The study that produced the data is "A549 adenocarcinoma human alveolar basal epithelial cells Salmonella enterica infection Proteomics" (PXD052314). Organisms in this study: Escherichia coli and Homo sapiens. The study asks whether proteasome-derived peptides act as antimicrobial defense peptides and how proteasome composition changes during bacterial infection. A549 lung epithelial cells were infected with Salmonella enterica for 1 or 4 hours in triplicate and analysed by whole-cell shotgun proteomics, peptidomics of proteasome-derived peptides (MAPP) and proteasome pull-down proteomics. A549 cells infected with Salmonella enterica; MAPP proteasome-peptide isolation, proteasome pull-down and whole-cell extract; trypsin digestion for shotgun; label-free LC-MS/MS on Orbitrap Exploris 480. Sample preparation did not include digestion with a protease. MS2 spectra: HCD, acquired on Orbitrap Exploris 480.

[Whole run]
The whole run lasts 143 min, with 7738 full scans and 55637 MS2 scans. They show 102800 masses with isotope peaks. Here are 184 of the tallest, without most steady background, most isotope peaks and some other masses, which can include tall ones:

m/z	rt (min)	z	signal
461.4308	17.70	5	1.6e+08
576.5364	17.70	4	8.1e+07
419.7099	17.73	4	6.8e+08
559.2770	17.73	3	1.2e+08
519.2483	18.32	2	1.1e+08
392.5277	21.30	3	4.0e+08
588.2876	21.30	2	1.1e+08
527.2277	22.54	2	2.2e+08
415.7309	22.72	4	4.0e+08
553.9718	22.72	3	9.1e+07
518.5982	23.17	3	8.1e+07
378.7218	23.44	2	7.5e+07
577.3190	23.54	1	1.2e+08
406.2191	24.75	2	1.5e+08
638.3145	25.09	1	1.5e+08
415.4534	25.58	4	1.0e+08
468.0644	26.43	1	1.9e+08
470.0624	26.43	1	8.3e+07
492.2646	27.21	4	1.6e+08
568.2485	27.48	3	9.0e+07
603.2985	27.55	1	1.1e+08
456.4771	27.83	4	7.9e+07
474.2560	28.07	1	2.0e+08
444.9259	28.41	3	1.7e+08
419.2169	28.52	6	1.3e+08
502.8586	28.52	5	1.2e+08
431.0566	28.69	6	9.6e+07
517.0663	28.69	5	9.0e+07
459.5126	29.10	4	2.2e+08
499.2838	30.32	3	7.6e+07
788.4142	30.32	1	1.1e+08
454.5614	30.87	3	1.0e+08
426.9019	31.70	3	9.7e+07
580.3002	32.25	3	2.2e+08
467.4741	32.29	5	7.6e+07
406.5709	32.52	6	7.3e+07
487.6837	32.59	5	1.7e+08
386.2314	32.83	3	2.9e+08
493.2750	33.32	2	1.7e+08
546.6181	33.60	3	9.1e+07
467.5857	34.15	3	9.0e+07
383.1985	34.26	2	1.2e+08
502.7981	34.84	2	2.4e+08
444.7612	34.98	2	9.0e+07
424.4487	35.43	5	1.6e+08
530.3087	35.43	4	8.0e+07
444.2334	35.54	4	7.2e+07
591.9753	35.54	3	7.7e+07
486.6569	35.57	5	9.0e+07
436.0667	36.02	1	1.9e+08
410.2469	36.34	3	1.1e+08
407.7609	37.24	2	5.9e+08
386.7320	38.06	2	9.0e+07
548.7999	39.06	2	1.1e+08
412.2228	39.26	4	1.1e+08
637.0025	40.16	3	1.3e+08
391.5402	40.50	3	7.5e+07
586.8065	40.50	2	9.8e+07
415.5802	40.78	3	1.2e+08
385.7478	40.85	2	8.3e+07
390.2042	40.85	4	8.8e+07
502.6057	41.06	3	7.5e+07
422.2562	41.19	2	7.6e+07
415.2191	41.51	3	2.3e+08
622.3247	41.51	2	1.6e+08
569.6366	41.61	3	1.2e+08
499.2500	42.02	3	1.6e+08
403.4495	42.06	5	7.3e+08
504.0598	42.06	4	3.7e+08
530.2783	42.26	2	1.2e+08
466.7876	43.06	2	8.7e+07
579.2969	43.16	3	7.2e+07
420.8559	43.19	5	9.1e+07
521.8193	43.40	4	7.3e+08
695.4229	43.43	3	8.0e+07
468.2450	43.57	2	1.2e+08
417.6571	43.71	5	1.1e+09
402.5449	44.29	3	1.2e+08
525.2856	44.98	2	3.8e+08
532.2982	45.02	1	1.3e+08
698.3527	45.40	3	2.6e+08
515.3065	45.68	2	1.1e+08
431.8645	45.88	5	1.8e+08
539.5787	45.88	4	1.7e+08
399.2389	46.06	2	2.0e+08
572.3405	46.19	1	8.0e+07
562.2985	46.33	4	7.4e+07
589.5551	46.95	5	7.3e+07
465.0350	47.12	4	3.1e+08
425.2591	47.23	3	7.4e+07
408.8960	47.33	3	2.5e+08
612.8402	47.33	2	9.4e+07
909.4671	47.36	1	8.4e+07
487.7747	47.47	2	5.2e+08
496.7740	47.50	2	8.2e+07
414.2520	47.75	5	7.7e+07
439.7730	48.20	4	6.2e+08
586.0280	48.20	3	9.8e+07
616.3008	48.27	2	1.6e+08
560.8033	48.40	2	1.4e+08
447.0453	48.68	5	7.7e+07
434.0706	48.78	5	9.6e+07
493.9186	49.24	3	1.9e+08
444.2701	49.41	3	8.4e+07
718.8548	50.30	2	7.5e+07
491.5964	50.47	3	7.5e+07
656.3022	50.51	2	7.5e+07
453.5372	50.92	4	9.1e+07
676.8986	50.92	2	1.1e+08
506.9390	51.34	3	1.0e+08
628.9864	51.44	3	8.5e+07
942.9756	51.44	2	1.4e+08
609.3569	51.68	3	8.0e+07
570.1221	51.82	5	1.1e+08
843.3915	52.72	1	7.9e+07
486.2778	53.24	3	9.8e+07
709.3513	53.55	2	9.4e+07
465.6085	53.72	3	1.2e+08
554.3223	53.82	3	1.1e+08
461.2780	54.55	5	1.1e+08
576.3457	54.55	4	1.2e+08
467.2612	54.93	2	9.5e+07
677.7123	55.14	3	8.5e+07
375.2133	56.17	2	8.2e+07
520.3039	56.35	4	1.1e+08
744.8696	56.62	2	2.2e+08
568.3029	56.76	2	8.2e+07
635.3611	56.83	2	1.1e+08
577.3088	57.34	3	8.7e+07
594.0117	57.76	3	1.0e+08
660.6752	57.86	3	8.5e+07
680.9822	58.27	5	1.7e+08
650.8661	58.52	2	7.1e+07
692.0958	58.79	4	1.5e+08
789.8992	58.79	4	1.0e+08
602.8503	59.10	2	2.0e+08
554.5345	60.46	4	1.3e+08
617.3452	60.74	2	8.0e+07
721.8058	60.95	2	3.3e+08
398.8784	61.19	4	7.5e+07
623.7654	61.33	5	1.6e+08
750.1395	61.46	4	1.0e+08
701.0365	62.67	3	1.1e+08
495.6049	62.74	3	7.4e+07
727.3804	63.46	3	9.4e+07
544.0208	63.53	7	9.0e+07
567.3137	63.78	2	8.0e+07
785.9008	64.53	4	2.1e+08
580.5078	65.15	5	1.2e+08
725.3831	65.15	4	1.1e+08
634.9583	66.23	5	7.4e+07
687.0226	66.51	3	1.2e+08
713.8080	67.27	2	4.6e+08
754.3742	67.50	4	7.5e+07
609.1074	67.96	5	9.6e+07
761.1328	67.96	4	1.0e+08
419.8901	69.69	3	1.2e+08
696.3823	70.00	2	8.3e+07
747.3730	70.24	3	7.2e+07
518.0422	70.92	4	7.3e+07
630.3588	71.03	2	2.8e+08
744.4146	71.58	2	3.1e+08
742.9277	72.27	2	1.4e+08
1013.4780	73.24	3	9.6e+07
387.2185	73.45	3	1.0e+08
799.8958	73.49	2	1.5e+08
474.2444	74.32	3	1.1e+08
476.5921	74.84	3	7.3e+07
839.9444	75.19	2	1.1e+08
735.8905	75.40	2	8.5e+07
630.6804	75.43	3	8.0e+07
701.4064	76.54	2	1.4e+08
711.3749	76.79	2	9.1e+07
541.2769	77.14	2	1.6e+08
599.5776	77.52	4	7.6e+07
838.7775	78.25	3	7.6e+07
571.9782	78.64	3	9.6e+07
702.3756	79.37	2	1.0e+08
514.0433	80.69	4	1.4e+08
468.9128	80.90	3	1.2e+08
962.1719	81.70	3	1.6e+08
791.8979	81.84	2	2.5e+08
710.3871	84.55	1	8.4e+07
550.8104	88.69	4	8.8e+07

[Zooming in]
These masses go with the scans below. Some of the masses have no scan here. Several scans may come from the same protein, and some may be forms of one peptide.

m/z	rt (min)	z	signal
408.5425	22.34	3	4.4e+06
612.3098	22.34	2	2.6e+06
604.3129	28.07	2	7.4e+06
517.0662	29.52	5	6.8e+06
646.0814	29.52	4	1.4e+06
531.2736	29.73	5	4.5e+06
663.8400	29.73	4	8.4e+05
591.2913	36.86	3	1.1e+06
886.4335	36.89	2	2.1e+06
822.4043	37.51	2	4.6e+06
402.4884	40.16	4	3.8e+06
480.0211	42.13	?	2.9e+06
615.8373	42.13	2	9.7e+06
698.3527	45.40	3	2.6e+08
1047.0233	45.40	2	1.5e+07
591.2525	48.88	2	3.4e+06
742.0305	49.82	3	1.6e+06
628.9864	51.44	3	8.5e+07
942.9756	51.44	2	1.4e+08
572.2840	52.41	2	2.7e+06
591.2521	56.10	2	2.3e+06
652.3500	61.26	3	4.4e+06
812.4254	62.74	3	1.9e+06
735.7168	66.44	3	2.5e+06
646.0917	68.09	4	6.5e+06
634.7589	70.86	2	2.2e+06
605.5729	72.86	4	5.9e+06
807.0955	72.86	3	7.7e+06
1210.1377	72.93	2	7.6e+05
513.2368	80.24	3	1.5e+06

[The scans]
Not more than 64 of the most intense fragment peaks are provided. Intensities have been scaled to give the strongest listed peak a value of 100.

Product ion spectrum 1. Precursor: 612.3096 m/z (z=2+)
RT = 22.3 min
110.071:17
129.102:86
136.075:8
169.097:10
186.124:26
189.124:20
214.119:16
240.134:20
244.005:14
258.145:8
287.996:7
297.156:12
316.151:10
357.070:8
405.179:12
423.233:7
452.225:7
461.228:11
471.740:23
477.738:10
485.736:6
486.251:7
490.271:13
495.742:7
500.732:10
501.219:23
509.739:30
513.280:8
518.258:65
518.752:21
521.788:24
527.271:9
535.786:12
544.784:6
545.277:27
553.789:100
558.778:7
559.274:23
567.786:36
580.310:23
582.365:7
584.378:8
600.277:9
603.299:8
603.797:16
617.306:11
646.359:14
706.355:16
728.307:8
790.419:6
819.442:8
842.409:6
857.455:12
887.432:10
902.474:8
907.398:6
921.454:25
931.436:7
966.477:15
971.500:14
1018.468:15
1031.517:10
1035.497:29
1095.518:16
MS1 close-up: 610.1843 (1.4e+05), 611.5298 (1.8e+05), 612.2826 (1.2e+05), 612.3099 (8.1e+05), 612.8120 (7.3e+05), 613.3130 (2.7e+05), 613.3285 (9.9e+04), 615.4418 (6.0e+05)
Best candidate: KEM[+15.9949]IKSGMNVA, 0.99
From: Pyruvate kinase PKM (PKM, P14618)
Peak identities:
y2 189.12
b2-H2O 240.13
b2 258.15
b3 405.18
b8-H2O++ 452.23
b8++ 461.23
b9-NH3++ 509.74
b10-H2O++ 558.78
b10-NH3++ 559.27
b10++ 567.79
parent-CH4SO++ 580.31
b5-CH4SO 582.37
parent-H2O++ 603.30
parent-NH3++ 603.80
b5 646.36
y7 706.36
b7 790.42
y8 819.44
b8-CH4SO 857.46
y9-CH4SO 902.47
b8 921.45
y9 966.48
b9-CH4SO 971.50
b9-NH3 1018.47
y10-CH4SO 1031.52
b9 1035.50
y10 1095.52

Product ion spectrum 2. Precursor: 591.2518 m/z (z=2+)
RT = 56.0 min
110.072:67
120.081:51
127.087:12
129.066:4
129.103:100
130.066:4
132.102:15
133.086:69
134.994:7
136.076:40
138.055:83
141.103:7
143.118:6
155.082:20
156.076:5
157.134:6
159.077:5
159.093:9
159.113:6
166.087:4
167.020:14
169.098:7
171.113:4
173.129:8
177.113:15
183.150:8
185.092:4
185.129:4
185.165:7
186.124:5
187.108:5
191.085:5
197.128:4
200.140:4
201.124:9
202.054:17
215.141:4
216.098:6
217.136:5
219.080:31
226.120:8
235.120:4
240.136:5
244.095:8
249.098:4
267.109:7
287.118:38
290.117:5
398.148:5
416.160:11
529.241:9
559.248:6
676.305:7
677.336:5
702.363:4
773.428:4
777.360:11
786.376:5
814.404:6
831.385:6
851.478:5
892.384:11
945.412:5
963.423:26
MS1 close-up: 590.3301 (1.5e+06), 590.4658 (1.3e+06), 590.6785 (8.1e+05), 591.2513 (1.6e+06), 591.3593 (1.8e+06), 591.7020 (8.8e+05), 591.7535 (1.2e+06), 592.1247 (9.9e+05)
Best candidate: AM[+15.9949]ADTFLEHM, 0.99
From: Pyruvate kinase PKM (PKM, P14618)
Peak identities:
imm(H) 110.07
imm(F) 120.08
b2-CH4SO 155.08
a2 191.09
b2 219.08
b3-CH4SO 226.12
y2 287.12
b3 290.12
y3-H2O 398.15
y3 416.16
y4 529.24
parent-CH4SO++ 559.25
y5 676.31
y6 777.36
b8-CH4SO 831.39
y7 892.38
y8-H2O 945.41
y8 963.42

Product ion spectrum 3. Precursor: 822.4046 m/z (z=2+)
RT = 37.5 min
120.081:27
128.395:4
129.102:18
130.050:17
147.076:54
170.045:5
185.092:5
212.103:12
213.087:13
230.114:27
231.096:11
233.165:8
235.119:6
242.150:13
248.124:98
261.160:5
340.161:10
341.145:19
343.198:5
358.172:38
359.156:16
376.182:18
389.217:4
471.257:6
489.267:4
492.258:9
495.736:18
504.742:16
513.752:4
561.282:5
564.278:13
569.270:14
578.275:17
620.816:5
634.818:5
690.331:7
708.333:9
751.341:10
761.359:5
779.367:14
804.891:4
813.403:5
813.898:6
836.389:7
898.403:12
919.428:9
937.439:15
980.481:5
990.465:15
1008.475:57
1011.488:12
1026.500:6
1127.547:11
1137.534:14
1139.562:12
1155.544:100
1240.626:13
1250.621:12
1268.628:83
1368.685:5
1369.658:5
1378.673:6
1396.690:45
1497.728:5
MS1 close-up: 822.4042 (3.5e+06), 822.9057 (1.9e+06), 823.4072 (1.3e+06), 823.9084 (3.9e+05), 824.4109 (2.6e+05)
Best candidate: [+42.0106]-SKPHSEAGTAFIQTQ, 0.90; else SK[+42.0106]PHSEAGTAFIQTQ, 0.10
From: Pyruvate kinase PKM (PKM, P14618)
Peak identities (top candidate):
imm(F) 120.08
b1 130.05
y1 147.08
y2-H2O 230.11
y2-NH3 231.10
internal-FI-CO 233.17
internal-PH 235.12
internal-IQ 242.15
y2 248.12
internal-FI 261.16
internal-IQT 343.20
y3-H2O 358.17
y3-NH3 359.16
y3 376.18
internal-FIQ 389.22
y4-H2O 471.26
y4 489.27
b4 492.26
b10-H2O++ 495.74
b10++ 504.74
b5-H2O 561.28
b11-H2O++ 569.27
b11++ 578.28
b12++ 634.82
b6 708.33
b7-H2O 761.36
b7 779.37
parent-H2O++ 813.40
parent-NH3++ 813.90
b8 836.39
b9-H2O 919.43
b9 937.44
a10 980.48
b10-H2O 990.47
b10 1008.48
a11 1127.55
b11-H2O 1137.53
b11 1155.54
a12 1240.63
b12-H2O 1250.62
b12 1268.63
a13 1368.69
b13-H2O 1378.67
b13 1396.69
b14 1497.73

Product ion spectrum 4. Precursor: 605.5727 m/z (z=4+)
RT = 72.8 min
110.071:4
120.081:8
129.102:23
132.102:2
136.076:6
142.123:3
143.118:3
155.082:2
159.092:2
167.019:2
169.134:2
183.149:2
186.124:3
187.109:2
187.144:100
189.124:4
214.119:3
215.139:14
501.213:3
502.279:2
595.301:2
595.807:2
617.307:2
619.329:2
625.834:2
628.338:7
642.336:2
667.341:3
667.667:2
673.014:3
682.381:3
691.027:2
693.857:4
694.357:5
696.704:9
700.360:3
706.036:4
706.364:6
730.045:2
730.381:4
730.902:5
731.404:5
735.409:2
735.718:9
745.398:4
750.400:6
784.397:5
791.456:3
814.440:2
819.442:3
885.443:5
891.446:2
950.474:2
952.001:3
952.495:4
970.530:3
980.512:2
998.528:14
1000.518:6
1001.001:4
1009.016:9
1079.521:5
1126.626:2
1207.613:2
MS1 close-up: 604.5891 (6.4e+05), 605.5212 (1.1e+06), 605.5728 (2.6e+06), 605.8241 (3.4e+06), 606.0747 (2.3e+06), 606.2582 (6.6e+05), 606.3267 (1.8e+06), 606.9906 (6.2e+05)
Relative to scan 1, the neutral mass is about 1195.66 Da heavier. Shared peaks include that scan's y2, y7 and y8.
Best candidate: TIGPASRSVETLKEMIKSGMNVA, 0.90
From: Pyruvate kinase PKM (PKM, P14618)
Peak identities:
internal-GP 155.08
internal-NV-CO 186.12
internal-SV 187.11
a2 187.14
y2 189.12
internal-NV 214.12
b2 215.14
y11-H2O++ 595.30
y11-NH3++ 595.81
y7 706.36
b14++ 735.41
y21+++ 735.72
y8 819.44
y9 950.47
a10 970.53
b10-H2O 980.51
b10 998.53
y10 1079.52
y11 1207.61

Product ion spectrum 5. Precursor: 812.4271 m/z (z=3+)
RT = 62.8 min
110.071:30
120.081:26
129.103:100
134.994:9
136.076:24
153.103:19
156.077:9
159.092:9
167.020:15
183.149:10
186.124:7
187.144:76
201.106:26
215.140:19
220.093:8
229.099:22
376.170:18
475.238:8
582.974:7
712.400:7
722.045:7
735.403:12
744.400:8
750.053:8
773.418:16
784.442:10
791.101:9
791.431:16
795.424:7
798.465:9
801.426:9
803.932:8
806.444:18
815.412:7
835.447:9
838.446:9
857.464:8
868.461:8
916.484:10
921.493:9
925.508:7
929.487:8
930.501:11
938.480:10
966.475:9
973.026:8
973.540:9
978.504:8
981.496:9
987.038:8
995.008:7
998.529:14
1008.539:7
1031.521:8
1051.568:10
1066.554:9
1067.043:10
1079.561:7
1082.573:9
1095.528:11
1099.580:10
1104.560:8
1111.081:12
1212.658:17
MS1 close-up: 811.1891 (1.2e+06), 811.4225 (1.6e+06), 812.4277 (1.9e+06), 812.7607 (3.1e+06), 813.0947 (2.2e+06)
Compared with scan 4, the neutral mass is about 16.00 Da heavier. Recurring here: scan 4's b2, b10 and b14++. Moved by the same mass: scan 4's y8 to 835.45, y9 to 966.48, y10 to 1095.53.
Best candidate: TIGPASRSVETLKEMIKSGM[+15.9949]NVA, 0.75; else TIGPASRSVETLKEM[+15.9949]IKSGMNVA, 0.25
From: Pyruvate kinase PKM (PKM, P14618)
Peak identities (top candidate):
a2 187.14
b2 215.14
y20+++ 722.05
b14++ 735.40
parent-CH4SO+++ 791.10
parent-CH4SO+++ 13C 791.43
y8 835.45
b16++ 857.46
y9 966.48
b10-NH3 981.50
b10 998.53
y10-CH4SO 1031.52
b20++ 1067.04
y20++ 1082.57
y10 1095.53
b11 1099.58
y21++ 1111.08
b12 1212.66

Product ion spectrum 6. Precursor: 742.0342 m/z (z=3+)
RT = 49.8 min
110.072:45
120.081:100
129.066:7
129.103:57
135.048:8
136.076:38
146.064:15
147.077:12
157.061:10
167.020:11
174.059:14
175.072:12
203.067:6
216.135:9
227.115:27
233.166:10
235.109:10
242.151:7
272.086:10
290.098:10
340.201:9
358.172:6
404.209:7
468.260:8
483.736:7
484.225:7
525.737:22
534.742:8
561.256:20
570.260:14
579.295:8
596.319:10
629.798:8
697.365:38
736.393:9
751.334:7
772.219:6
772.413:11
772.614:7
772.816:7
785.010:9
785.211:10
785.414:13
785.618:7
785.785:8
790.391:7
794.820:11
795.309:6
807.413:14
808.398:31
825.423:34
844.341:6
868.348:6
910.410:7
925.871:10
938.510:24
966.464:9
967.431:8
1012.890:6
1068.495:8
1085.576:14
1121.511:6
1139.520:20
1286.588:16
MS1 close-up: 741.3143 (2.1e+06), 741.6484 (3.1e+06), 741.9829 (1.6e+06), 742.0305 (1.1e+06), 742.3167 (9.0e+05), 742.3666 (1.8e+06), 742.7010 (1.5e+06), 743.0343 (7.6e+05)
Best candidate: [+42.0106]-MSKPHSEAGTAFIQTQQLHA, 0.99
From: Pyruvate kinase PKM (PKM, P14618)
Peak identities:
imm(H) 110.07
imm(F) 120.08
internal-AG 129.07
a1 146.06
b1 174.06
internal-SK 216.14
y2 227.12
b4-NH3++ 235.11
internal-IQ 242.15
y3 340.20
internal-QTQ 358.17
y7-H2O++ 404.21
y4 468.26
b9++ 484.23
b10-H2O++ 525.74
b10++ 534.74
b11-H2O++ 561.26
b11++ 570.26
y5-NH3 579.30
y5 596.32
y6 697.37
y7-H2O 807.41
y7-NH3 808.40
y7 825.42
b8 910.41
y8 938.51
b9 967.43
y9 1085.58
b11-H2O 1121.51
b11 1139.52
b12 1286.59

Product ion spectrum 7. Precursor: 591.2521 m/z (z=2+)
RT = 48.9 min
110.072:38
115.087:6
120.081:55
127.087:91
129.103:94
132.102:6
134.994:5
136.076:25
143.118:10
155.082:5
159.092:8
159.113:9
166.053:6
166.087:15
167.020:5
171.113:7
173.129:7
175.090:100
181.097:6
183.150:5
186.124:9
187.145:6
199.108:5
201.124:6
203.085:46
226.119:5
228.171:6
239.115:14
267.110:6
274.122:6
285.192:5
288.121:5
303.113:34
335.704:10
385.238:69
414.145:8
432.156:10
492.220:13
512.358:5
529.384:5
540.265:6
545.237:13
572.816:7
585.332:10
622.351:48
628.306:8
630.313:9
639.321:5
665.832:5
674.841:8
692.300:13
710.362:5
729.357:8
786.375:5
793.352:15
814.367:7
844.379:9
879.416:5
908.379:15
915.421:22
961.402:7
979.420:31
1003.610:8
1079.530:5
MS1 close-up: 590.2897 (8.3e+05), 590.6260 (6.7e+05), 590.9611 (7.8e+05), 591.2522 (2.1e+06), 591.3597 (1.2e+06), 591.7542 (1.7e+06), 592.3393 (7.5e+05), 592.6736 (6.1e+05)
Best candidate: AMADTFLEHM[+15.9949], 0.99
From: Pyruvate kinase PKM (PKM, P14618)
Peak identities:
imm(H) 110.07
imm(F) 120.08
y1 166.05
a2 175.09
b2 203.09
y2-CH4SO 239.12
b3 274.12
internal-ADT 288.12
y2 303.11
y3-H2O 414.15
y3 432.16
y4 545.24
y5-CH4SO 628.31
y5 692.30
y6-CH4SO 729.36
y6 793.35
y7-CH4SO 844.38
y7 908.38
y8-CH4SO 915.42
y8-H2O 961.40
y8 979.42

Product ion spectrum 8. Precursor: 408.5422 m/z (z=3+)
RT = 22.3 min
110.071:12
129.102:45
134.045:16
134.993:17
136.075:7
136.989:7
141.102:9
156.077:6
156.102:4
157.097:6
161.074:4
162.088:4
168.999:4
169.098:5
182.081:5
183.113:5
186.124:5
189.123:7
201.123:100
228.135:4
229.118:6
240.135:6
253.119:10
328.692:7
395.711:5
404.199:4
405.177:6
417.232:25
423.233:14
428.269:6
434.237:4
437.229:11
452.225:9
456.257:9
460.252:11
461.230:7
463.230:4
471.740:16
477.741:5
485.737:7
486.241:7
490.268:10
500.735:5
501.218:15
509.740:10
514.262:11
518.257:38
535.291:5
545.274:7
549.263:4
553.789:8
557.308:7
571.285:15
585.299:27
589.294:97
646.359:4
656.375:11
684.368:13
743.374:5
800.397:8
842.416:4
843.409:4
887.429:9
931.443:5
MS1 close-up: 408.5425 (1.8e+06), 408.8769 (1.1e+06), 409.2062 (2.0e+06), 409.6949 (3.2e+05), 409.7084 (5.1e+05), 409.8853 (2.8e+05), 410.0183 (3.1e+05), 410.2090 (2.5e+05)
The same neutral mass as scan 1, in a different charge state and at about the same time. Shared peaks include scan 1's b3, b5, b8++ and y2.
Best candidate: KEM[+15.9949]IKSGMNVA, 0.85
From: Pyruvate kinase PKM (PKM, P14618)
Peak identities:
y2 189.12
b2-H2O 240.14
b7++ 395.71
b3 405.18
b8-H2O++ 452.23
b8++ 461.23
a4 490.27
b9-NH3++ 509.74
b4 518.26
b5 646.36

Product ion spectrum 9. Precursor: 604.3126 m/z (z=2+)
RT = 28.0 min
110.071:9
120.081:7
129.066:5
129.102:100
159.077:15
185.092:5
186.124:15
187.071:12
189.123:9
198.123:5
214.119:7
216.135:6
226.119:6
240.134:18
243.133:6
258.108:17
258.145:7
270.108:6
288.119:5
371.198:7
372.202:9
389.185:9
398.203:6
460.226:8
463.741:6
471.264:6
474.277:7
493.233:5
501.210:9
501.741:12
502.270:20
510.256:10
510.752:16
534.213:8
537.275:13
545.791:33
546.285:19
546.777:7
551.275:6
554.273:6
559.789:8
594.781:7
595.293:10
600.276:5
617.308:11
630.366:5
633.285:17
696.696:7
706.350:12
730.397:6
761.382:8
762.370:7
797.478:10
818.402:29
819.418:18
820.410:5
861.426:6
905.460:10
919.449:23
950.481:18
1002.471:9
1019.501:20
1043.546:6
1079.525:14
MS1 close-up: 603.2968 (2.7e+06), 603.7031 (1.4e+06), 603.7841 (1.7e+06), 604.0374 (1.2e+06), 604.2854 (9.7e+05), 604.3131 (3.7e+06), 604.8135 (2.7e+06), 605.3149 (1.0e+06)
Compared with scan 1, this peptide measures about 15.99 Da lighter. Recurring here: that scan's b2, y2 and y7. Shifted by that mass, divided by the ion's charge: that scan's b3 to 389.19, b5 to 630.37, b8 to 905.46, b9 to 1019.50, b10++ to 559.79.
Best candidate: KEMIKSGMNVA, 0.99
From: Pyruvate kinase PKM (PKM, P14618)
Peak identities:
y2 189.12
b2-H2O 240.13
b2 258.15
b3 389.19
a4 474.28
b9-NH3++ 501.74
b4 502.27
b9++ 510.26
b10-NH3++ 551.28
b10++ 559.79
b5 630.37
y7 706.35
b8 905.46
y9 950.48
b9-NH3 1002.47
b9 1019.50
y10 1079.53

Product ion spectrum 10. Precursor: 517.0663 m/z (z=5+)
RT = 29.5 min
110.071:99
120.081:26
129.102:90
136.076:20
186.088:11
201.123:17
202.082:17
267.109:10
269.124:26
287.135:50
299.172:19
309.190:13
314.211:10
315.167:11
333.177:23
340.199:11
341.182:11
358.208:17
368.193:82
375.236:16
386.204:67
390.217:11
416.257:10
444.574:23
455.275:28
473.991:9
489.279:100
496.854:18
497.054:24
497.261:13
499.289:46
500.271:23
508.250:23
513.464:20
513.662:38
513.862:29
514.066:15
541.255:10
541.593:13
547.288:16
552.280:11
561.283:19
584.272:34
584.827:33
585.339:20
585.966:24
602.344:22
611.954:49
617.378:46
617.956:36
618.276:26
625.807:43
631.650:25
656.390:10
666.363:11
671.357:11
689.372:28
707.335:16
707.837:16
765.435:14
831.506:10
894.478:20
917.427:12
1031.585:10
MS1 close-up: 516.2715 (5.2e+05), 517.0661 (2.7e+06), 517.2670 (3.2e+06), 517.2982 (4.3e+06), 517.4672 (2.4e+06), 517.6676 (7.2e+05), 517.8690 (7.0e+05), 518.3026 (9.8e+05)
Best candidate: ARLNFSHGTHEYHAETIKNVRT, 0.99
From: Pyruvate kinase PKM (PKM, P14618)
Peak identities:
imm(H) 110.07
imm(F) 120.08
imm(Y) 136.08
internal-HE 267.11
y5++ 309.19
y3-NH3 358.21
y3 375.24
y10+++ 390.22
y7++ 416.26
y11+++ 444.57
b4 455.28
y4 489.28
parent-H2O^5 513.46
parent-NH3^5 513.66
parent-NH3^5 13C 513.86
parent-NH3^5 13C2 514.07
b14+++ 541.26
b14+++ 13C 541.59
b10-H2O++ 552.28
b10++ 561.28
b15+++ 584.27
y10++ 584.83
y15+++ 585.97
b5 602.34
y5 617.38
b16+++ 617.96
b11++ 625.81
y16+++ 631.65
y11++ 666.36
b6-H2O 671.36
b6 689.37
b12++ 707.34
b12++ 13C 707.84
y7 831.51
b16-H2O++ 917.43
y9 1031.59

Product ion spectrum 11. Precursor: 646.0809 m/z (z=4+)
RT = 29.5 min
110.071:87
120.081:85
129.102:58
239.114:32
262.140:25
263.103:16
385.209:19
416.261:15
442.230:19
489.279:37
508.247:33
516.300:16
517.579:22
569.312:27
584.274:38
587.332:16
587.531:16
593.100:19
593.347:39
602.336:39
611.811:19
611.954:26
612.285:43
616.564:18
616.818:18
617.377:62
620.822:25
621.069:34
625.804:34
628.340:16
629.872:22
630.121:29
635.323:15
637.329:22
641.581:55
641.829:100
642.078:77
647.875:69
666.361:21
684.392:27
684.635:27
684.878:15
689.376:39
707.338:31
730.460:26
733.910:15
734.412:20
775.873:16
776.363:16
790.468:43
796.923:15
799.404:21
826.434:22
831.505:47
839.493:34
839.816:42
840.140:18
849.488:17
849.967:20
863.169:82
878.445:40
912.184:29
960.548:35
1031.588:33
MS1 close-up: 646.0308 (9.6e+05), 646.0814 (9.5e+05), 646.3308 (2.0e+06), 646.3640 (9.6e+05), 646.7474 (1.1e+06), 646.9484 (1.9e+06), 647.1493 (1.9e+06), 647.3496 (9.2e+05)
The same neutral mass as scan 10, in a different charge state and at about the same time. The peaks in common include scan 10's b12++, b15+++, y4, y5, y7, y7++, y9 and y11++.
Best candidate: ARLNFSHGTHEYHAETIKNVRT, 0.99
From: Pyruvate kinase PKM (PKM, P14618)
Peak identities:
imm(H) 110.07
imm(F) 120.08
internal-TH 239.11
y7++ 416.26
b8++ 442.23
y4 489.28
y9++ 516.30
b13+++ 517.58
b15+++ 584.27
b5 602.34
y5 617.38
b11++ 625.80
parent-H2O++++ 641.58
parent-NH3++++ 641.83
parent-NH3++++ 13C 642.08
y11++ 666.36
b6 689.38
b12++ 707.34
y6 730.46
b13++ 775.87
y13++ 799.40
b7 826.43
y7 831.51
y15++ 878.45
y8 960.55
y9 1031.59

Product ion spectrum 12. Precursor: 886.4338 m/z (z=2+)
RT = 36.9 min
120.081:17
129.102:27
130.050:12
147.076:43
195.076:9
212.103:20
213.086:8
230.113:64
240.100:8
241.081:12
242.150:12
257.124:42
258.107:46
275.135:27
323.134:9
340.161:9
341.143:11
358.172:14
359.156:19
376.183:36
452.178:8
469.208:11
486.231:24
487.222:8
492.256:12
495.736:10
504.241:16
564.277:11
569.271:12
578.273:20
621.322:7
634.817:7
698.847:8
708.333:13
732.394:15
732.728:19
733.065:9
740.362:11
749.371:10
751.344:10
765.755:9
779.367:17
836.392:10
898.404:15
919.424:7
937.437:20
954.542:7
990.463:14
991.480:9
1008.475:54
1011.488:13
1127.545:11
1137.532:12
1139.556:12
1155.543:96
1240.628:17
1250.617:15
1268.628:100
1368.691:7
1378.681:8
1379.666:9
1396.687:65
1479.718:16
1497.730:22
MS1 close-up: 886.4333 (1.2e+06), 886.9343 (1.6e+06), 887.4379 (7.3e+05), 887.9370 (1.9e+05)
Relative to scan 3, the neutral mass is about 128.06 Da heavier. Recurring here: scan 3's b10, b11, b11++, b12, b12++, b13, b14 and y1. Moved by the same mass: that scan's y2 to 376.18 (y3 here), y3 to 504.24 (y4 here).
Best candidate: [+42.0106]-SKPHSEAGTAFIQTQQ, 0.90; else SK[+42.0106]PHSEAGTAFIQTQQ, 0.10
From: Pyruvate kinase PKM (PKM, P14618)
Peak identities (top candidate):
imm(F) 120.08
b1 130.05
y1 147.08
internal-QT-H2O 212.10
internal-QT 230.11
internal-IQ 242.15
y2-H2O 257.12
y2-NH3 258.11
y2 275.14
y3-H2O 358.17
y3-NH3 359.16
y3 376.18
y4-H2O 486.23
b4 492.26
b10-H2O++ 495.74
y4 504.24
b11-H2O++ 569.27
b11++ 578.27
b12++ 634.82
b13++ 698.85
b6 708.33
b14-H2O++ 740.36
b14++ 749.37
b7 779.37
b8 836.39
b9-H2O 919.42
b9 937.44
b10-H2O 990.46
b10 1008.48
a11 1127.55
b11-H2O 1137.53
b11 1155.54
a12 1240.63
b12-H2O 1250.62
b12 1268.63
a13 1368.69
b13-H2O 1378.68
b13-NH3 1379.67
b13 1396.69
b14-H2O 1479.72
b14 1497.73

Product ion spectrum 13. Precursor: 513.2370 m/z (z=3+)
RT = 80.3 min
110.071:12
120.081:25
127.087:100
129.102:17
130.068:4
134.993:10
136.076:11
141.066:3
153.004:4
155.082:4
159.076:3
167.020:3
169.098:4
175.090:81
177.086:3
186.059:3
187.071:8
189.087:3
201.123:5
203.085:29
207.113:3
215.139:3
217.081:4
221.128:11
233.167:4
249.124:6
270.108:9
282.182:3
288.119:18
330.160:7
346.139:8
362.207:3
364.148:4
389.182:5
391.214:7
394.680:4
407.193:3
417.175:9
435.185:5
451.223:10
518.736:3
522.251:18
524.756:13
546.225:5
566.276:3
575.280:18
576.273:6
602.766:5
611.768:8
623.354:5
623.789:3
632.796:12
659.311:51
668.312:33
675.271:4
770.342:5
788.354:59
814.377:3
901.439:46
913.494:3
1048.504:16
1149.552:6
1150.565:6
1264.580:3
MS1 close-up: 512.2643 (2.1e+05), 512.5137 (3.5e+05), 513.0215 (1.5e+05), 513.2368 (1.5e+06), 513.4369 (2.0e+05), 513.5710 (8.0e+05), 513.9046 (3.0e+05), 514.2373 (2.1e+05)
Relative to scan 7, the neutral mass is about 356.20 Da heavier. The peaks in common include scan 7's b2. Moved by the same mass: scan 7's y1 to 522.25 (y4 here), y2 to 659.31 (y5 here), y3 to 788.35 (y6 here), y4 to 901.44 (y7 here), y5 to 1048.50 (y8 here).
Best candidate: AMADTFLEHMCRL, 0.99
From: Pyruvate kinase PKM (PKM, P14618)
Peak identities:
imm(H) 110.07
imm(F) 120.08
internal-AD-CO 159.08
a2 175.09
internal-AD 187.07
internal-DT-CO 189.09
b2 203.09
internal-DT 217.08
internal-TF-CO 221.13
internal-TF 249.12
internal-ADT-H2O 270.11
internal-ADT 288.12
y5++ 330.16
internal-DTF-H2O 346.14
internal-TFL 362.21
internal-DTF 364.15
y3 391.21
y6++ 394.68
internal-ADTF 435.19
y7++ 451.22
y4 522.25
y8++ 524.76
y9-H2O++ 566.28
y9++ 575.28
y10-H2O++ 623.79
y10++ 632.80
y5 659.31
y11++ 668.31
y6-H2O 770.34
y6 788.35
y7 901.44
y8 1048.50
y9 1149.55
y10 1264.58

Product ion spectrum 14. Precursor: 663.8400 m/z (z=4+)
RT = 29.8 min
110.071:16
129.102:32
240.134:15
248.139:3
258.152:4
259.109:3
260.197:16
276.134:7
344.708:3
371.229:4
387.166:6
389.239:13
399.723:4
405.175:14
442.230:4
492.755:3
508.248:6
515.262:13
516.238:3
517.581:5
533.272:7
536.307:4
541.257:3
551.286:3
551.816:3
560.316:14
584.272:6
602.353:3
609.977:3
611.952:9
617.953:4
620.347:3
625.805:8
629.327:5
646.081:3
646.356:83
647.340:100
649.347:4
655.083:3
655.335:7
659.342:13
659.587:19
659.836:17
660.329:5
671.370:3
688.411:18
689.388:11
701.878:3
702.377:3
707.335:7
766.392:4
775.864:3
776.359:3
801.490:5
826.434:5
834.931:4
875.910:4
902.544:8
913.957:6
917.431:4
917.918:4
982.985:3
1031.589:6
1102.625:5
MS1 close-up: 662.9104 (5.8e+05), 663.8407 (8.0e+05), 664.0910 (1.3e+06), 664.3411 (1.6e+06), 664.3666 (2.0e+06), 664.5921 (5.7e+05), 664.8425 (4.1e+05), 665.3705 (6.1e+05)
Compared with scan 10, this peptide measures about 71.04 Da heavier. Recurring here: that scan's b11++, b12++, b14+++, b15+++ and b16+++. Moved by the same mass, divided by the ion's charge: that scan's y4 to 560.32 (y5 here), y5 to 688.41 (y6 here), y5++ to 344.71 (y6++ here), y7 to 902.54 (y8 here), y9 to 1102.63 (y10 here).
Best candidate: ARLNFSHGTHEYHAETIKNVRTA, 0.99
From: Pyruvate kinase PKM (PKM, P14618)
Peak identities:
imm(H) 110.07
y6++ 344.71
b8++ 442.23
b9++ 492.76
b13+++ 517.58
b14+++ 541.26
y10++ 551.82
y5 560.32
b15+++ 584.27
b16+++ 617.95
y11++ 620.35
b11++ 625.81
y22++++ 646.08
y17+++ 655.34
parent-H2O++++ 659.34
parent-NH3++++ 659.59
parent-NH3++++ 13C 659.84
b6-H2O 671.37
y6 688.41
y12++ 701.88
y12++ 13C 702.38
b12++ 707.34
y13++ 766.39
b13++ 775.86
b13++ 13C 776.36
y7 801.49
b7 826.43
y14++ 834.93
b15++ 875.91
y8 902.54
y16++ 913.96
b16-H2O++ 917.43
b16-NH3++ 917.92
b17++ 982.99
y9 1031.59
y10 1102.63

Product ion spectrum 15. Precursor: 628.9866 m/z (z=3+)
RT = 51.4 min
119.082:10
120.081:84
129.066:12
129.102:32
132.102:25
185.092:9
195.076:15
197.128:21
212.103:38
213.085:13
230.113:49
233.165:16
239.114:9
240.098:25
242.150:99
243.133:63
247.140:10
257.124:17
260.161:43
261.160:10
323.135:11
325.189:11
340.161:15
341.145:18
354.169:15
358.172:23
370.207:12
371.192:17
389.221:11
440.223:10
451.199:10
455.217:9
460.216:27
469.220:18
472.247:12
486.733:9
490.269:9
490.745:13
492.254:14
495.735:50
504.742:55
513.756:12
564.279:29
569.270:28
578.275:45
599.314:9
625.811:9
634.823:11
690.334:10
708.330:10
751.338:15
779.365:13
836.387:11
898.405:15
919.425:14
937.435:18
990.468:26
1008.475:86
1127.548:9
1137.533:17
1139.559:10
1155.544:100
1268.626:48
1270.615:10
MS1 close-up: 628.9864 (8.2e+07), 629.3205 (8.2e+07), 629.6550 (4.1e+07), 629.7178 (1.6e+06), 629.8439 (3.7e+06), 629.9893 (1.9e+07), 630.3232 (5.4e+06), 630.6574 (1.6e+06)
Relative to scan 12, this peptide measures about 113.08 Da heavier. Shared peaks include that scan's b7, b8, b9, b10, b11, b11++, b12 and b12++. Moved by the same mass: scan 12's y1 to 260.16 (y2 here).
Best candidate: [+42.0106]-SKPHSEAGTAFIQTQQL, 0.98
From: Pyruvate kinase PKM (PKM, P14618)
Peak identities:
imm(F) 120.08
internal-AG 129.07
y1 132.10
internal-QT-H2O 212.10
internal-QT 230.11
internal-FI-CO 233.17
y2-H2O 242.15
y2-NH3 243.13
internal-QQ 257.12
y2 260.16
internal-FI 261.16
internal-QTQ-H2O 340.16
internal-QTQ 358.17
y3-H2O 370.21
y3-NH3 371.19
internal-FIQ 389.22
b9-H2O++ 460.22
b9++ 469.22
internal-FIQT 490.27
b4 492.25
b10-H2O++ 495.74
b10++ 504.74
b11-H2O++ 569.27
b11++ 578.28
y5-H2O 599.31
b12-H2O++ 625.81
b12++ 634.82
b6 708.33
b7 779.37
b8 836.39
b9-H2O 919.43
b9 937.44
b10-H2O 990.47
b10 1008.48
a11 1127.55
b11-H2O 1137.53
b11 1155.54
b12 1268.63

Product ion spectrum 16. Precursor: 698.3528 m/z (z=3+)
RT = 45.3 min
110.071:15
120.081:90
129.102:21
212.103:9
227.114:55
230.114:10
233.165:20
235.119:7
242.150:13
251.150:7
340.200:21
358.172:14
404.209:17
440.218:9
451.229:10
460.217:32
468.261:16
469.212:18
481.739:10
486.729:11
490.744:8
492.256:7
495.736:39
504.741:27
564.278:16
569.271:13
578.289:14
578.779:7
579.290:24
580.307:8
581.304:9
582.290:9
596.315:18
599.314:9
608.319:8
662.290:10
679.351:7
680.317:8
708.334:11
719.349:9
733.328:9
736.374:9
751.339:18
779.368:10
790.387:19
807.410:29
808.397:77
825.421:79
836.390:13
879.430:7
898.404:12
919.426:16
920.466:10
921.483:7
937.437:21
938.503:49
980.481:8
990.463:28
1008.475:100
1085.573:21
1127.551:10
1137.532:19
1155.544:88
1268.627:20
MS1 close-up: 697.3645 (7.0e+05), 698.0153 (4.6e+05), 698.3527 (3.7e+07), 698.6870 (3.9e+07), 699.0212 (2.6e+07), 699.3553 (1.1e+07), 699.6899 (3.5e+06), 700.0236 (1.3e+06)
Relative to scan 6, the neutral mass is about 131.04 Da lighter. The peaks in common include that scan's y2, y3, y4, y5, y7, y8 and y9. Moved by the same mass, divided by the ion's charge: scan 6's b8 to 779.37 (b7 here), b9 to 836.39 (b8 here), b11 to 1008.48 (b10 here), b11++ to 504.74 (b10++ here), b12 to 1155.54 (b11 here).
Best candidate: [+42.0106]-SKPHSEAGTAFIQTQQLHA, 0.85; else SK[+42.0106]PHSEAGTAFIQTQQLHA, 0.15
From: Pyruvate kinase PKM (PKM, P14618)
Peak identities (top candidate):
imm(H) 110.07
imm(F) 120.08
internal-QT-H2O 212.10
y2 227.11
internal-QT 230.11
internal-PH 235.12
internal-IQ 242.15
internal-LH 251.15
y3 340.20
internal-QTQ 358.17
y7-H2O++ 404.21
y4-NH3 451.23
b9-H2O++ 460.22
y4 468.26
b4 492.26
b10-H2O++ 495.74
b10++ 504.74
b11-H2O++ 569.27
b5 579.29
y5 596.32
y6-H2O 679.35
b6 708.33
b7 779.37
y7-H2O 807.41
y7-NH3 808.40
y7 825.42
b8 836.39
b9-H2O 919.43
y8-NH3 921.48
b9 937.44
y8 938.50
a10 980.48
b10-H2O 990.46
b10 1008.48
y9 1085.57
a11 1127.55
b11-H2O 1137.53
b11 1155.54
b12 1268.63

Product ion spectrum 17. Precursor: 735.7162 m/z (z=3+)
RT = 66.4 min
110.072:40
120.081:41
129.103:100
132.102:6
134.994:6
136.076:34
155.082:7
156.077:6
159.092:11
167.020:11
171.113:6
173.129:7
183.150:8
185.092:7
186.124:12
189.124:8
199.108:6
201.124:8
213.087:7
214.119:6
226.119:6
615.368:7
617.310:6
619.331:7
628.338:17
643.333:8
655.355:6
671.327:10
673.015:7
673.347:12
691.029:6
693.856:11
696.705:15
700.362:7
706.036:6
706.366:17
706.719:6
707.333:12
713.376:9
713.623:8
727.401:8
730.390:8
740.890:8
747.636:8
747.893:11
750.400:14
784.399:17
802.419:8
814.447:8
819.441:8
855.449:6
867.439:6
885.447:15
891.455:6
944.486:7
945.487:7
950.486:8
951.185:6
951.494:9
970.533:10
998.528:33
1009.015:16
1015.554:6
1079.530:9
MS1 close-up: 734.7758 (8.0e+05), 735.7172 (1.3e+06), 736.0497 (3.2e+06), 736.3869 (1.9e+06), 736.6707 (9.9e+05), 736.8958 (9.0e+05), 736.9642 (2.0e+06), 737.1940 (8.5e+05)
Relative to scan 4, this peptide measures about 214.13 Da lighter. The peaks in common include scan 4's y2, y7, y8, y9 and y10. Moved by the same mass, divided by the ion's charge: scan 4's b10 to 784.40 (b8 here), b14++ to 628.34 (b12++ here).
Best candidate: GPASRSVETLKEMIKSGMNVA, 0.99
From: Pyruvate kinase PKM (PKM, P14618)
Peak identities:
b2 155.08
y2-H2O 171.11
y2 189.12
b3 226.12
b12-H2O++ 619.33
b12++ 628.34
b7 655.36
b13++ 693.86
y7 706.37
b14++ 750.40
b8 784.40
y8-NH3 802.42
b15++ 814.45
y8 819.44
b9-H2O 867.44
b9 885.45
y9 950.49
y9 13C 951.49
a10 970.53
b10 998.53
b19++ 1009.02
y10 1079.53

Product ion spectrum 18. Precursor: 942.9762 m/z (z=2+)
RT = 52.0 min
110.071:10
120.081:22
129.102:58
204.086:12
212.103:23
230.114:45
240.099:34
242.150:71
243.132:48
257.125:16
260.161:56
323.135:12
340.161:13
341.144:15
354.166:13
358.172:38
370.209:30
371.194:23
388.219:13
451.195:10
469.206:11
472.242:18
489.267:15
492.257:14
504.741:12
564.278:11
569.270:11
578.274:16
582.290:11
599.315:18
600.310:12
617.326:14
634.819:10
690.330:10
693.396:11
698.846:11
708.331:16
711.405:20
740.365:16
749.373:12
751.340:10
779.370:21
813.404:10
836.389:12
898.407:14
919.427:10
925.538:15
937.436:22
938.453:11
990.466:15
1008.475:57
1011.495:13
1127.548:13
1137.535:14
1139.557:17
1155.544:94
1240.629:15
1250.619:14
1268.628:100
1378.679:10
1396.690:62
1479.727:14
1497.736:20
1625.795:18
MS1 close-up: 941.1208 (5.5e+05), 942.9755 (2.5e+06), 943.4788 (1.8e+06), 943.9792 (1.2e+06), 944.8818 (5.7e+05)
The same neutral mass as scan 15, at another charge. The peaks in common include scan 15's b9, b10, b10++, b11, b11++, b12, b12++ and y2.
Best candidate: [+42.0106]-SKPHSEAGTAFIQTQQL, 0.95
From: Pyruvate kinase PKM (PKM, P14618)
Peak identities:
imm(H) 110.07
imm(F) 120.08
internal-QT-H2O 212.10
internal-QT 230.11
y2-H2O 242.15
y2-NH3 243.13
internal-QQ 257.13
y2 260.16
internal-QTQ-H2O 340.16
internal-QTQ 358.17
y3-H2O 370.21
y3-NH3 371.19
y3 388.22
internal-PHSE 451.20
y4-NH3 472.24
y4 489.27
b4 492.26
b10++ 504.74
b11-H2O++ 569.27
b11++ 578.27
y5-H2O 599.32
y5 617.33
b12++ 634.82
b13++ 698.85
b6 708.33
b14-H2O++ 740.37
b14++ 749.37
b7 779.37
b15++ 813.40
b8 836.39
b9-H2O 919.43
b9 937.44
b10-H2O 990.47
b10 1008.48
a11 1127.55
b11-H2O 1137.54
b11 1155.54
a12 1240.63
b12-H2O 1250.62
b12 1268.63
b13-H2O 1378.68
b13 1396.69
b14-H2O 1479.73
b14 1497.74
b15 1625.80

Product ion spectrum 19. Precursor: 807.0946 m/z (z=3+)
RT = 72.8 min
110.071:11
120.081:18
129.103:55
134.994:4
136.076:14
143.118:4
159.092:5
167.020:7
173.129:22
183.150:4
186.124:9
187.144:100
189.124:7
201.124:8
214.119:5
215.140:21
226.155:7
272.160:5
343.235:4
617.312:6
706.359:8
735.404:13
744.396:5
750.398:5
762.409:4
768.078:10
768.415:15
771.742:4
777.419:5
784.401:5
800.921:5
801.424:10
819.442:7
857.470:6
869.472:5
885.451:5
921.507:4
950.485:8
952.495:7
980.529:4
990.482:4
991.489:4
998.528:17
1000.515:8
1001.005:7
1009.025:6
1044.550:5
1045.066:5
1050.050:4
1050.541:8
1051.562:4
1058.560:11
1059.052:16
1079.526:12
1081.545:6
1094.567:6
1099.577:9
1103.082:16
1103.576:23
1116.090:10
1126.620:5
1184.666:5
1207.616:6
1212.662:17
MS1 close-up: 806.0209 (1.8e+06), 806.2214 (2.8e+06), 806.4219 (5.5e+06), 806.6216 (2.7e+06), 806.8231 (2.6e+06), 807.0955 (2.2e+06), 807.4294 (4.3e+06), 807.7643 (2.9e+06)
The same neutral mass as scan 4, at another charge and at about the same time. Recurring here: scan 4's b10, b14++, y2, y7, y8, y9, y10 and y11.
Best candidate: TIGPASRSVETLKEMIKSGMNVA, 0.99
From: Pyruvate kinase PKM (PKM, P14618)
Peak identities:
internal-NV-CO 186.12
a2 187.14
y2 189.12
internal-NV 214.12
b2 215.14
b3 272.16
internal-TLK 343.24
y7 706.36
b14++ 735.40
b15++ 800.92
parent-NH3+++ 801.42
y8 819.44
b16++ 857.47
b9 869.47
b17++ 921.51
y9 950.49
b10-H2O 980.53
b10 998.53
b20-H2O++ 1050.05
b20-NH3++ 1050.54
b20++ 1059.05
y10 1079.53
y21-NH3++ 1094.57
b11 1099.58
y21++ 1103.08
y21++ 13C 1103.58
b21++ 1116.09
a12 1184.67
y11 1207.62
b12 1212.66

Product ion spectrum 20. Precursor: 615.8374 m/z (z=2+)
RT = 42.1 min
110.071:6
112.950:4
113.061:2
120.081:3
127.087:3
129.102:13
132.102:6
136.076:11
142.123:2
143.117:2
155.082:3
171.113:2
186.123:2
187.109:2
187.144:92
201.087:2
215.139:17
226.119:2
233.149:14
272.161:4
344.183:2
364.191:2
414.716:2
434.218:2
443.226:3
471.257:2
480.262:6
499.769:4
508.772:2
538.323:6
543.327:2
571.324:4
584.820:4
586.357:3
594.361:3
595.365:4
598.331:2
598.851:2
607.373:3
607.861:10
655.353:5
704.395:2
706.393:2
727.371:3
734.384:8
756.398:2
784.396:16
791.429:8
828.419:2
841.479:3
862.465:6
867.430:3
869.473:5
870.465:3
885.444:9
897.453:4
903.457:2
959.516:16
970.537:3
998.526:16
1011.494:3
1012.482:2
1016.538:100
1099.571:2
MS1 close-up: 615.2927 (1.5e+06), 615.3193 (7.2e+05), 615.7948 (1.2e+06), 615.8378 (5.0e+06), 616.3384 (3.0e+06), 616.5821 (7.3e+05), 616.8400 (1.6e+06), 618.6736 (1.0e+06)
Compared with scan 19, this peptide measures about 1188.60 Da lighter. The peaks in common include that scan's b2, b3, b10 and b11. Shifted by that mass, divided by the ion's charge: scan 19's y21++ to 508.77 (y10++ here).
Best candidate: TIGPASRSVETL, 0.99
From: Pyruvate kinase PKM (PKM, P14618)
Peak identities:
internal-GP-CO 127.09
y1 132.10
internal-IG-CO 143.12
internal-GP 155.08
internal-IG 171.11
internal-SV 187.11
a2 187.14
b2 215.14
internal-GPA 226.12
y2 233.15
b3 272.16
y3-H2O 344.18
y9-H2O++ 471.26
y9++ 480.26
b10++ 499.77
y10++ 508.77
internal-PASRSV 598.33
y6 704.40
y7 791.43
y8 862.47
y9 959.52
a10 970.54
b10 998.53
y10 1016.54
b11 1099.57

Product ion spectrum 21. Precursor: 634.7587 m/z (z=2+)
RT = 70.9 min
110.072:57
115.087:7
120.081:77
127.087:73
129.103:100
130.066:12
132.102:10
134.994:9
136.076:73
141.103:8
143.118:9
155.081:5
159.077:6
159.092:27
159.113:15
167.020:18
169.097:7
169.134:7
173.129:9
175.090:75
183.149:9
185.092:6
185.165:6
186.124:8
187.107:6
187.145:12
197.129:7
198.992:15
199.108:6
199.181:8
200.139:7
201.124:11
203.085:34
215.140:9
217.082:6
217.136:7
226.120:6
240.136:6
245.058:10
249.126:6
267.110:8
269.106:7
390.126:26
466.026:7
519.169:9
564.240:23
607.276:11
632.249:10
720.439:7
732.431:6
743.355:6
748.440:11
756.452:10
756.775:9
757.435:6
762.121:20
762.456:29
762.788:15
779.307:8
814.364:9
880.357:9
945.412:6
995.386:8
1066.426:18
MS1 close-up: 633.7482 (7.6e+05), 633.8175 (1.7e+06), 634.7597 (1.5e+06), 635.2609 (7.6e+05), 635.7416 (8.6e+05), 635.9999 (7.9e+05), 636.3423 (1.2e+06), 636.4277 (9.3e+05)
Compared with scan 13, the neutral mass is about 269.19 Da lighter. The peaks in common include that scan's b2. Shifted by that mass: scan 13's y5 to 390.13 (y3 here), y6 to 519.17 (y4 here), y7 to 632.25 (y5 here), y8 to 779.31 (y6 here), y9 to 880.36 (y7 here).
Best candidate: AMADTFLEHMC, 0.99
From: Pyruvate kinase PKM (PKM, P14618)
Peak identities:
imm(H) 110.07
imm(F) 120.08
a2 175.09
b2 203.09
y3 390.13
y4 519.17
y5 632.25
y6 779.31
y7 880.36
y8 995.39
y9 1066.43

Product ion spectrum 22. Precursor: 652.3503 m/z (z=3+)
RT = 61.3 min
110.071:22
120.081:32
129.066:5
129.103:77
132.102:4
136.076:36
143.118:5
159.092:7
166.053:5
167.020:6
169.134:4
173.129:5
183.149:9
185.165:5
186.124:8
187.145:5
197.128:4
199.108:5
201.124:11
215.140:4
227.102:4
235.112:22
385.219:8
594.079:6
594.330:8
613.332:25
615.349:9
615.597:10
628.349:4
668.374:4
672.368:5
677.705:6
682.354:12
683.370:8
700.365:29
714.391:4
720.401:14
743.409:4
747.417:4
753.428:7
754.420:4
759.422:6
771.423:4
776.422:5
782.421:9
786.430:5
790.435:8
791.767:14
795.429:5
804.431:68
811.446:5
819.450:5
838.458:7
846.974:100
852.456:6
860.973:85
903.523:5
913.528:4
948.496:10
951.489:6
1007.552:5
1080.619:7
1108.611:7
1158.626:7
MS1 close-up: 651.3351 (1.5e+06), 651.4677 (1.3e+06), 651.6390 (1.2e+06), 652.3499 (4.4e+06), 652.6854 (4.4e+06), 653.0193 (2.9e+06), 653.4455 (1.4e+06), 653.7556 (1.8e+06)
Best candidate: RLDIDSPPITARNTGIIC, 0.99
From: Pyruvate kinase PKM (PKM, P14618)
Peak identities:
y2 235.11
b3 385.22
b5 613.33
y12++ 628.35
b12++ 668.37
a6 672.37
b6-H2O 682.35
b6 700.37
b15-H2O++ 795.43
b15++ 804.43
b16-NH3++ 852.46
b16++ 860.97
y9 948.50
b9 1007.55
b10 1108.61
y11 1158.63

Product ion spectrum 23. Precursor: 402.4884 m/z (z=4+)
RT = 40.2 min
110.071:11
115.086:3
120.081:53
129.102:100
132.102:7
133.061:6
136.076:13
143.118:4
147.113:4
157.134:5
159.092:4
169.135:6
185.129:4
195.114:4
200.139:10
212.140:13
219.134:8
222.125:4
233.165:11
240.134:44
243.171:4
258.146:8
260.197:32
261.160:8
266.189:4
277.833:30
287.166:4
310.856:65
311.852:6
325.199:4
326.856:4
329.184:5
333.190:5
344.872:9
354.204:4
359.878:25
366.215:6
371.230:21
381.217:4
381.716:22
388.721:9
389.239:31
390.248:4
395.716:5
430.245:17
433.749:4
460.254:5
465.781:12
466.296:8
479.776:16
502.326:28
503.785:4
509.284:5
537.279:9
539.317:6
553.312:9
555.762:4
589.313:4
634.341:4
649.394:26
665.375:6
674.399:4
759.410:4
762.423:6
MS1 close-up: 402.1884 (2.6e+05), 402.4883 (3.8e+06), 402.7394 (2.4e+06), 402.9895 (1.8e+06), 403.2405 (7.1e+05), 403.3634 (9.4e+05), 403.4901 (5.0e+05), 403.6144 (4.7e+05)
Best candidate: AKEAHKPPVFIEKL, 0.99
From: Palladin (PALLD, Q8WX93)
Peak identities:
imm(H) 110.07
imm(F) 120.08
y1 132.10
internal-PP 195.11
b2 200.14
internal-FI-CO 233.17
internal-KE-H2O 240.13
y2-NH3 243.17
internal-KE 258.15
y2 260.20
internal-FI 261.16
b8+++ 287.17
y5++ 325.20
b3 329.18
b6++ 333.19
y6-NH3++ 366.22
y3-H2O 371.23
b7++ 381.72
y3 389.24
b8++ 430.25
b9++ 479.78
y4 502.33
a5 509.28
b5 537.28
b10++ 553.31
y5 649.39
b6 665.38
b7 762.42

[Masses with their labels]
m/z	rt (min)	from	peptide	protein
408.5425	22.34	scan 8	KEM[+15.9949]IKSGMNVA	PKM
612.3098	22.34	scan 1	KEM[+15.9949]IKSGMNVA	PKM
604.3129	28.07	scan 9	KEMIKSGMNVA	PKM
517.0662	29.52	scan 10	ARLNFSHGTHEYHAETIKNVRT	PKM
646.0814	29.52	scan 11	ARLNFSHGTHEYHAETIKNVRT	PKM
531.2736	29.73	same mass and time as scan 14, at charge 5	ARLNFSHGTHEYHAETIKNVRTA	PKM
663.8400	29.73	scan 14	ARLNFSHGTHEYHAETIKNVRTA	PKM
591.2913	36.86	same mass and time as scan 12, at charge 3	[+42.0106]-SKPHSEAGTAFIQTQQ (site uncertain)	PKM
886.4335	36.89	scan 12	[+42.0106]-SKPHSEAGTAFIQTQQ (site uncertain)	PKM
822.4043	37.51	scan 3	[+42.0106]-SKPHSEAGTAFIQTQ (site uncertain)	PKM
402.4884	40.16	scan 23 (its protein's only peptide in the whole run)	AKEAHKPPVFIEKL	PALLD (rests on one peptide)
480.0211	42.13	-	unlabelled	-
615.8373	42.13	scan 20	TIGPASRSVETL	PKM
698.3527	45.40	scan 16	[+42.0106]-SKPHSEAGTAFIQTQQLHA (site uncertain)	PKM
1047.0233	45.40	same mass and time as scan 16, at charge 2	[+42.0106]-SKPHSEAGTAFIQTQQLHA (site uncertain)	PKM
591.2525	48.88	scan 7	AMADTFLEHM[+15.9949]	PKM
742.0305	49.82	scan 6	[+42.0106]-MSKPHSEAGTAFIQTQQLHA	PKM
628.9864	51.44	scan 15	[+42.0106]-SKPHSEAGTAFIQTQQL	PKM
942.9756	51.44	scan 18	[+42.0106]-SKPHSEAGTAFIQTQQL	PKM
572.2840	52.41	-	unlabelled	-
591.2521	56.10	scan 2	AM[+15.9949]ADTFLEHM	PKM
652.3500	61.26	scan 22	RLDIDSPPITARNTGIIC	PKM
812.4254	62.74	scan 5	TIGPASRSVETLKEMIKSGM[+15.9949]NVA (site uncertain)	PKM
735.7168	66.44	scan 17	GPASRSVETLKEMIKSGMNVA	PKM
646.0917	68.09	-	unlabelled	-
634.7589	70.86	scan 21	AMADTFLEHMC	PKM
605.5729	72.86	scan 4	TIGPASRSVETLKEMIKSGMNVA	PKM
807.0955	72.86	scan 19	TIGPASRSVETLKEMIKSGMNVA	PKM
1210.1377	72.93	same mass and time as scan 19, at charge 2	TIGPASRSVETLKEMIKSGMNVA	PKM
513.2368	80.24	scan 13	AMADTFLEHMCRL	PKM

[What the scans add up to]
- Scans 1, 2, 3, 4, 5, 6, 7, 8, 9, 10, 11, 12, 13, 14, 15, 16, 17, 18, 19, 20, 21 and 22: 15 peptides of Pyruvate kinase PKM (PKM, P14618). These scans cover residues 1-94 of its 531 residues.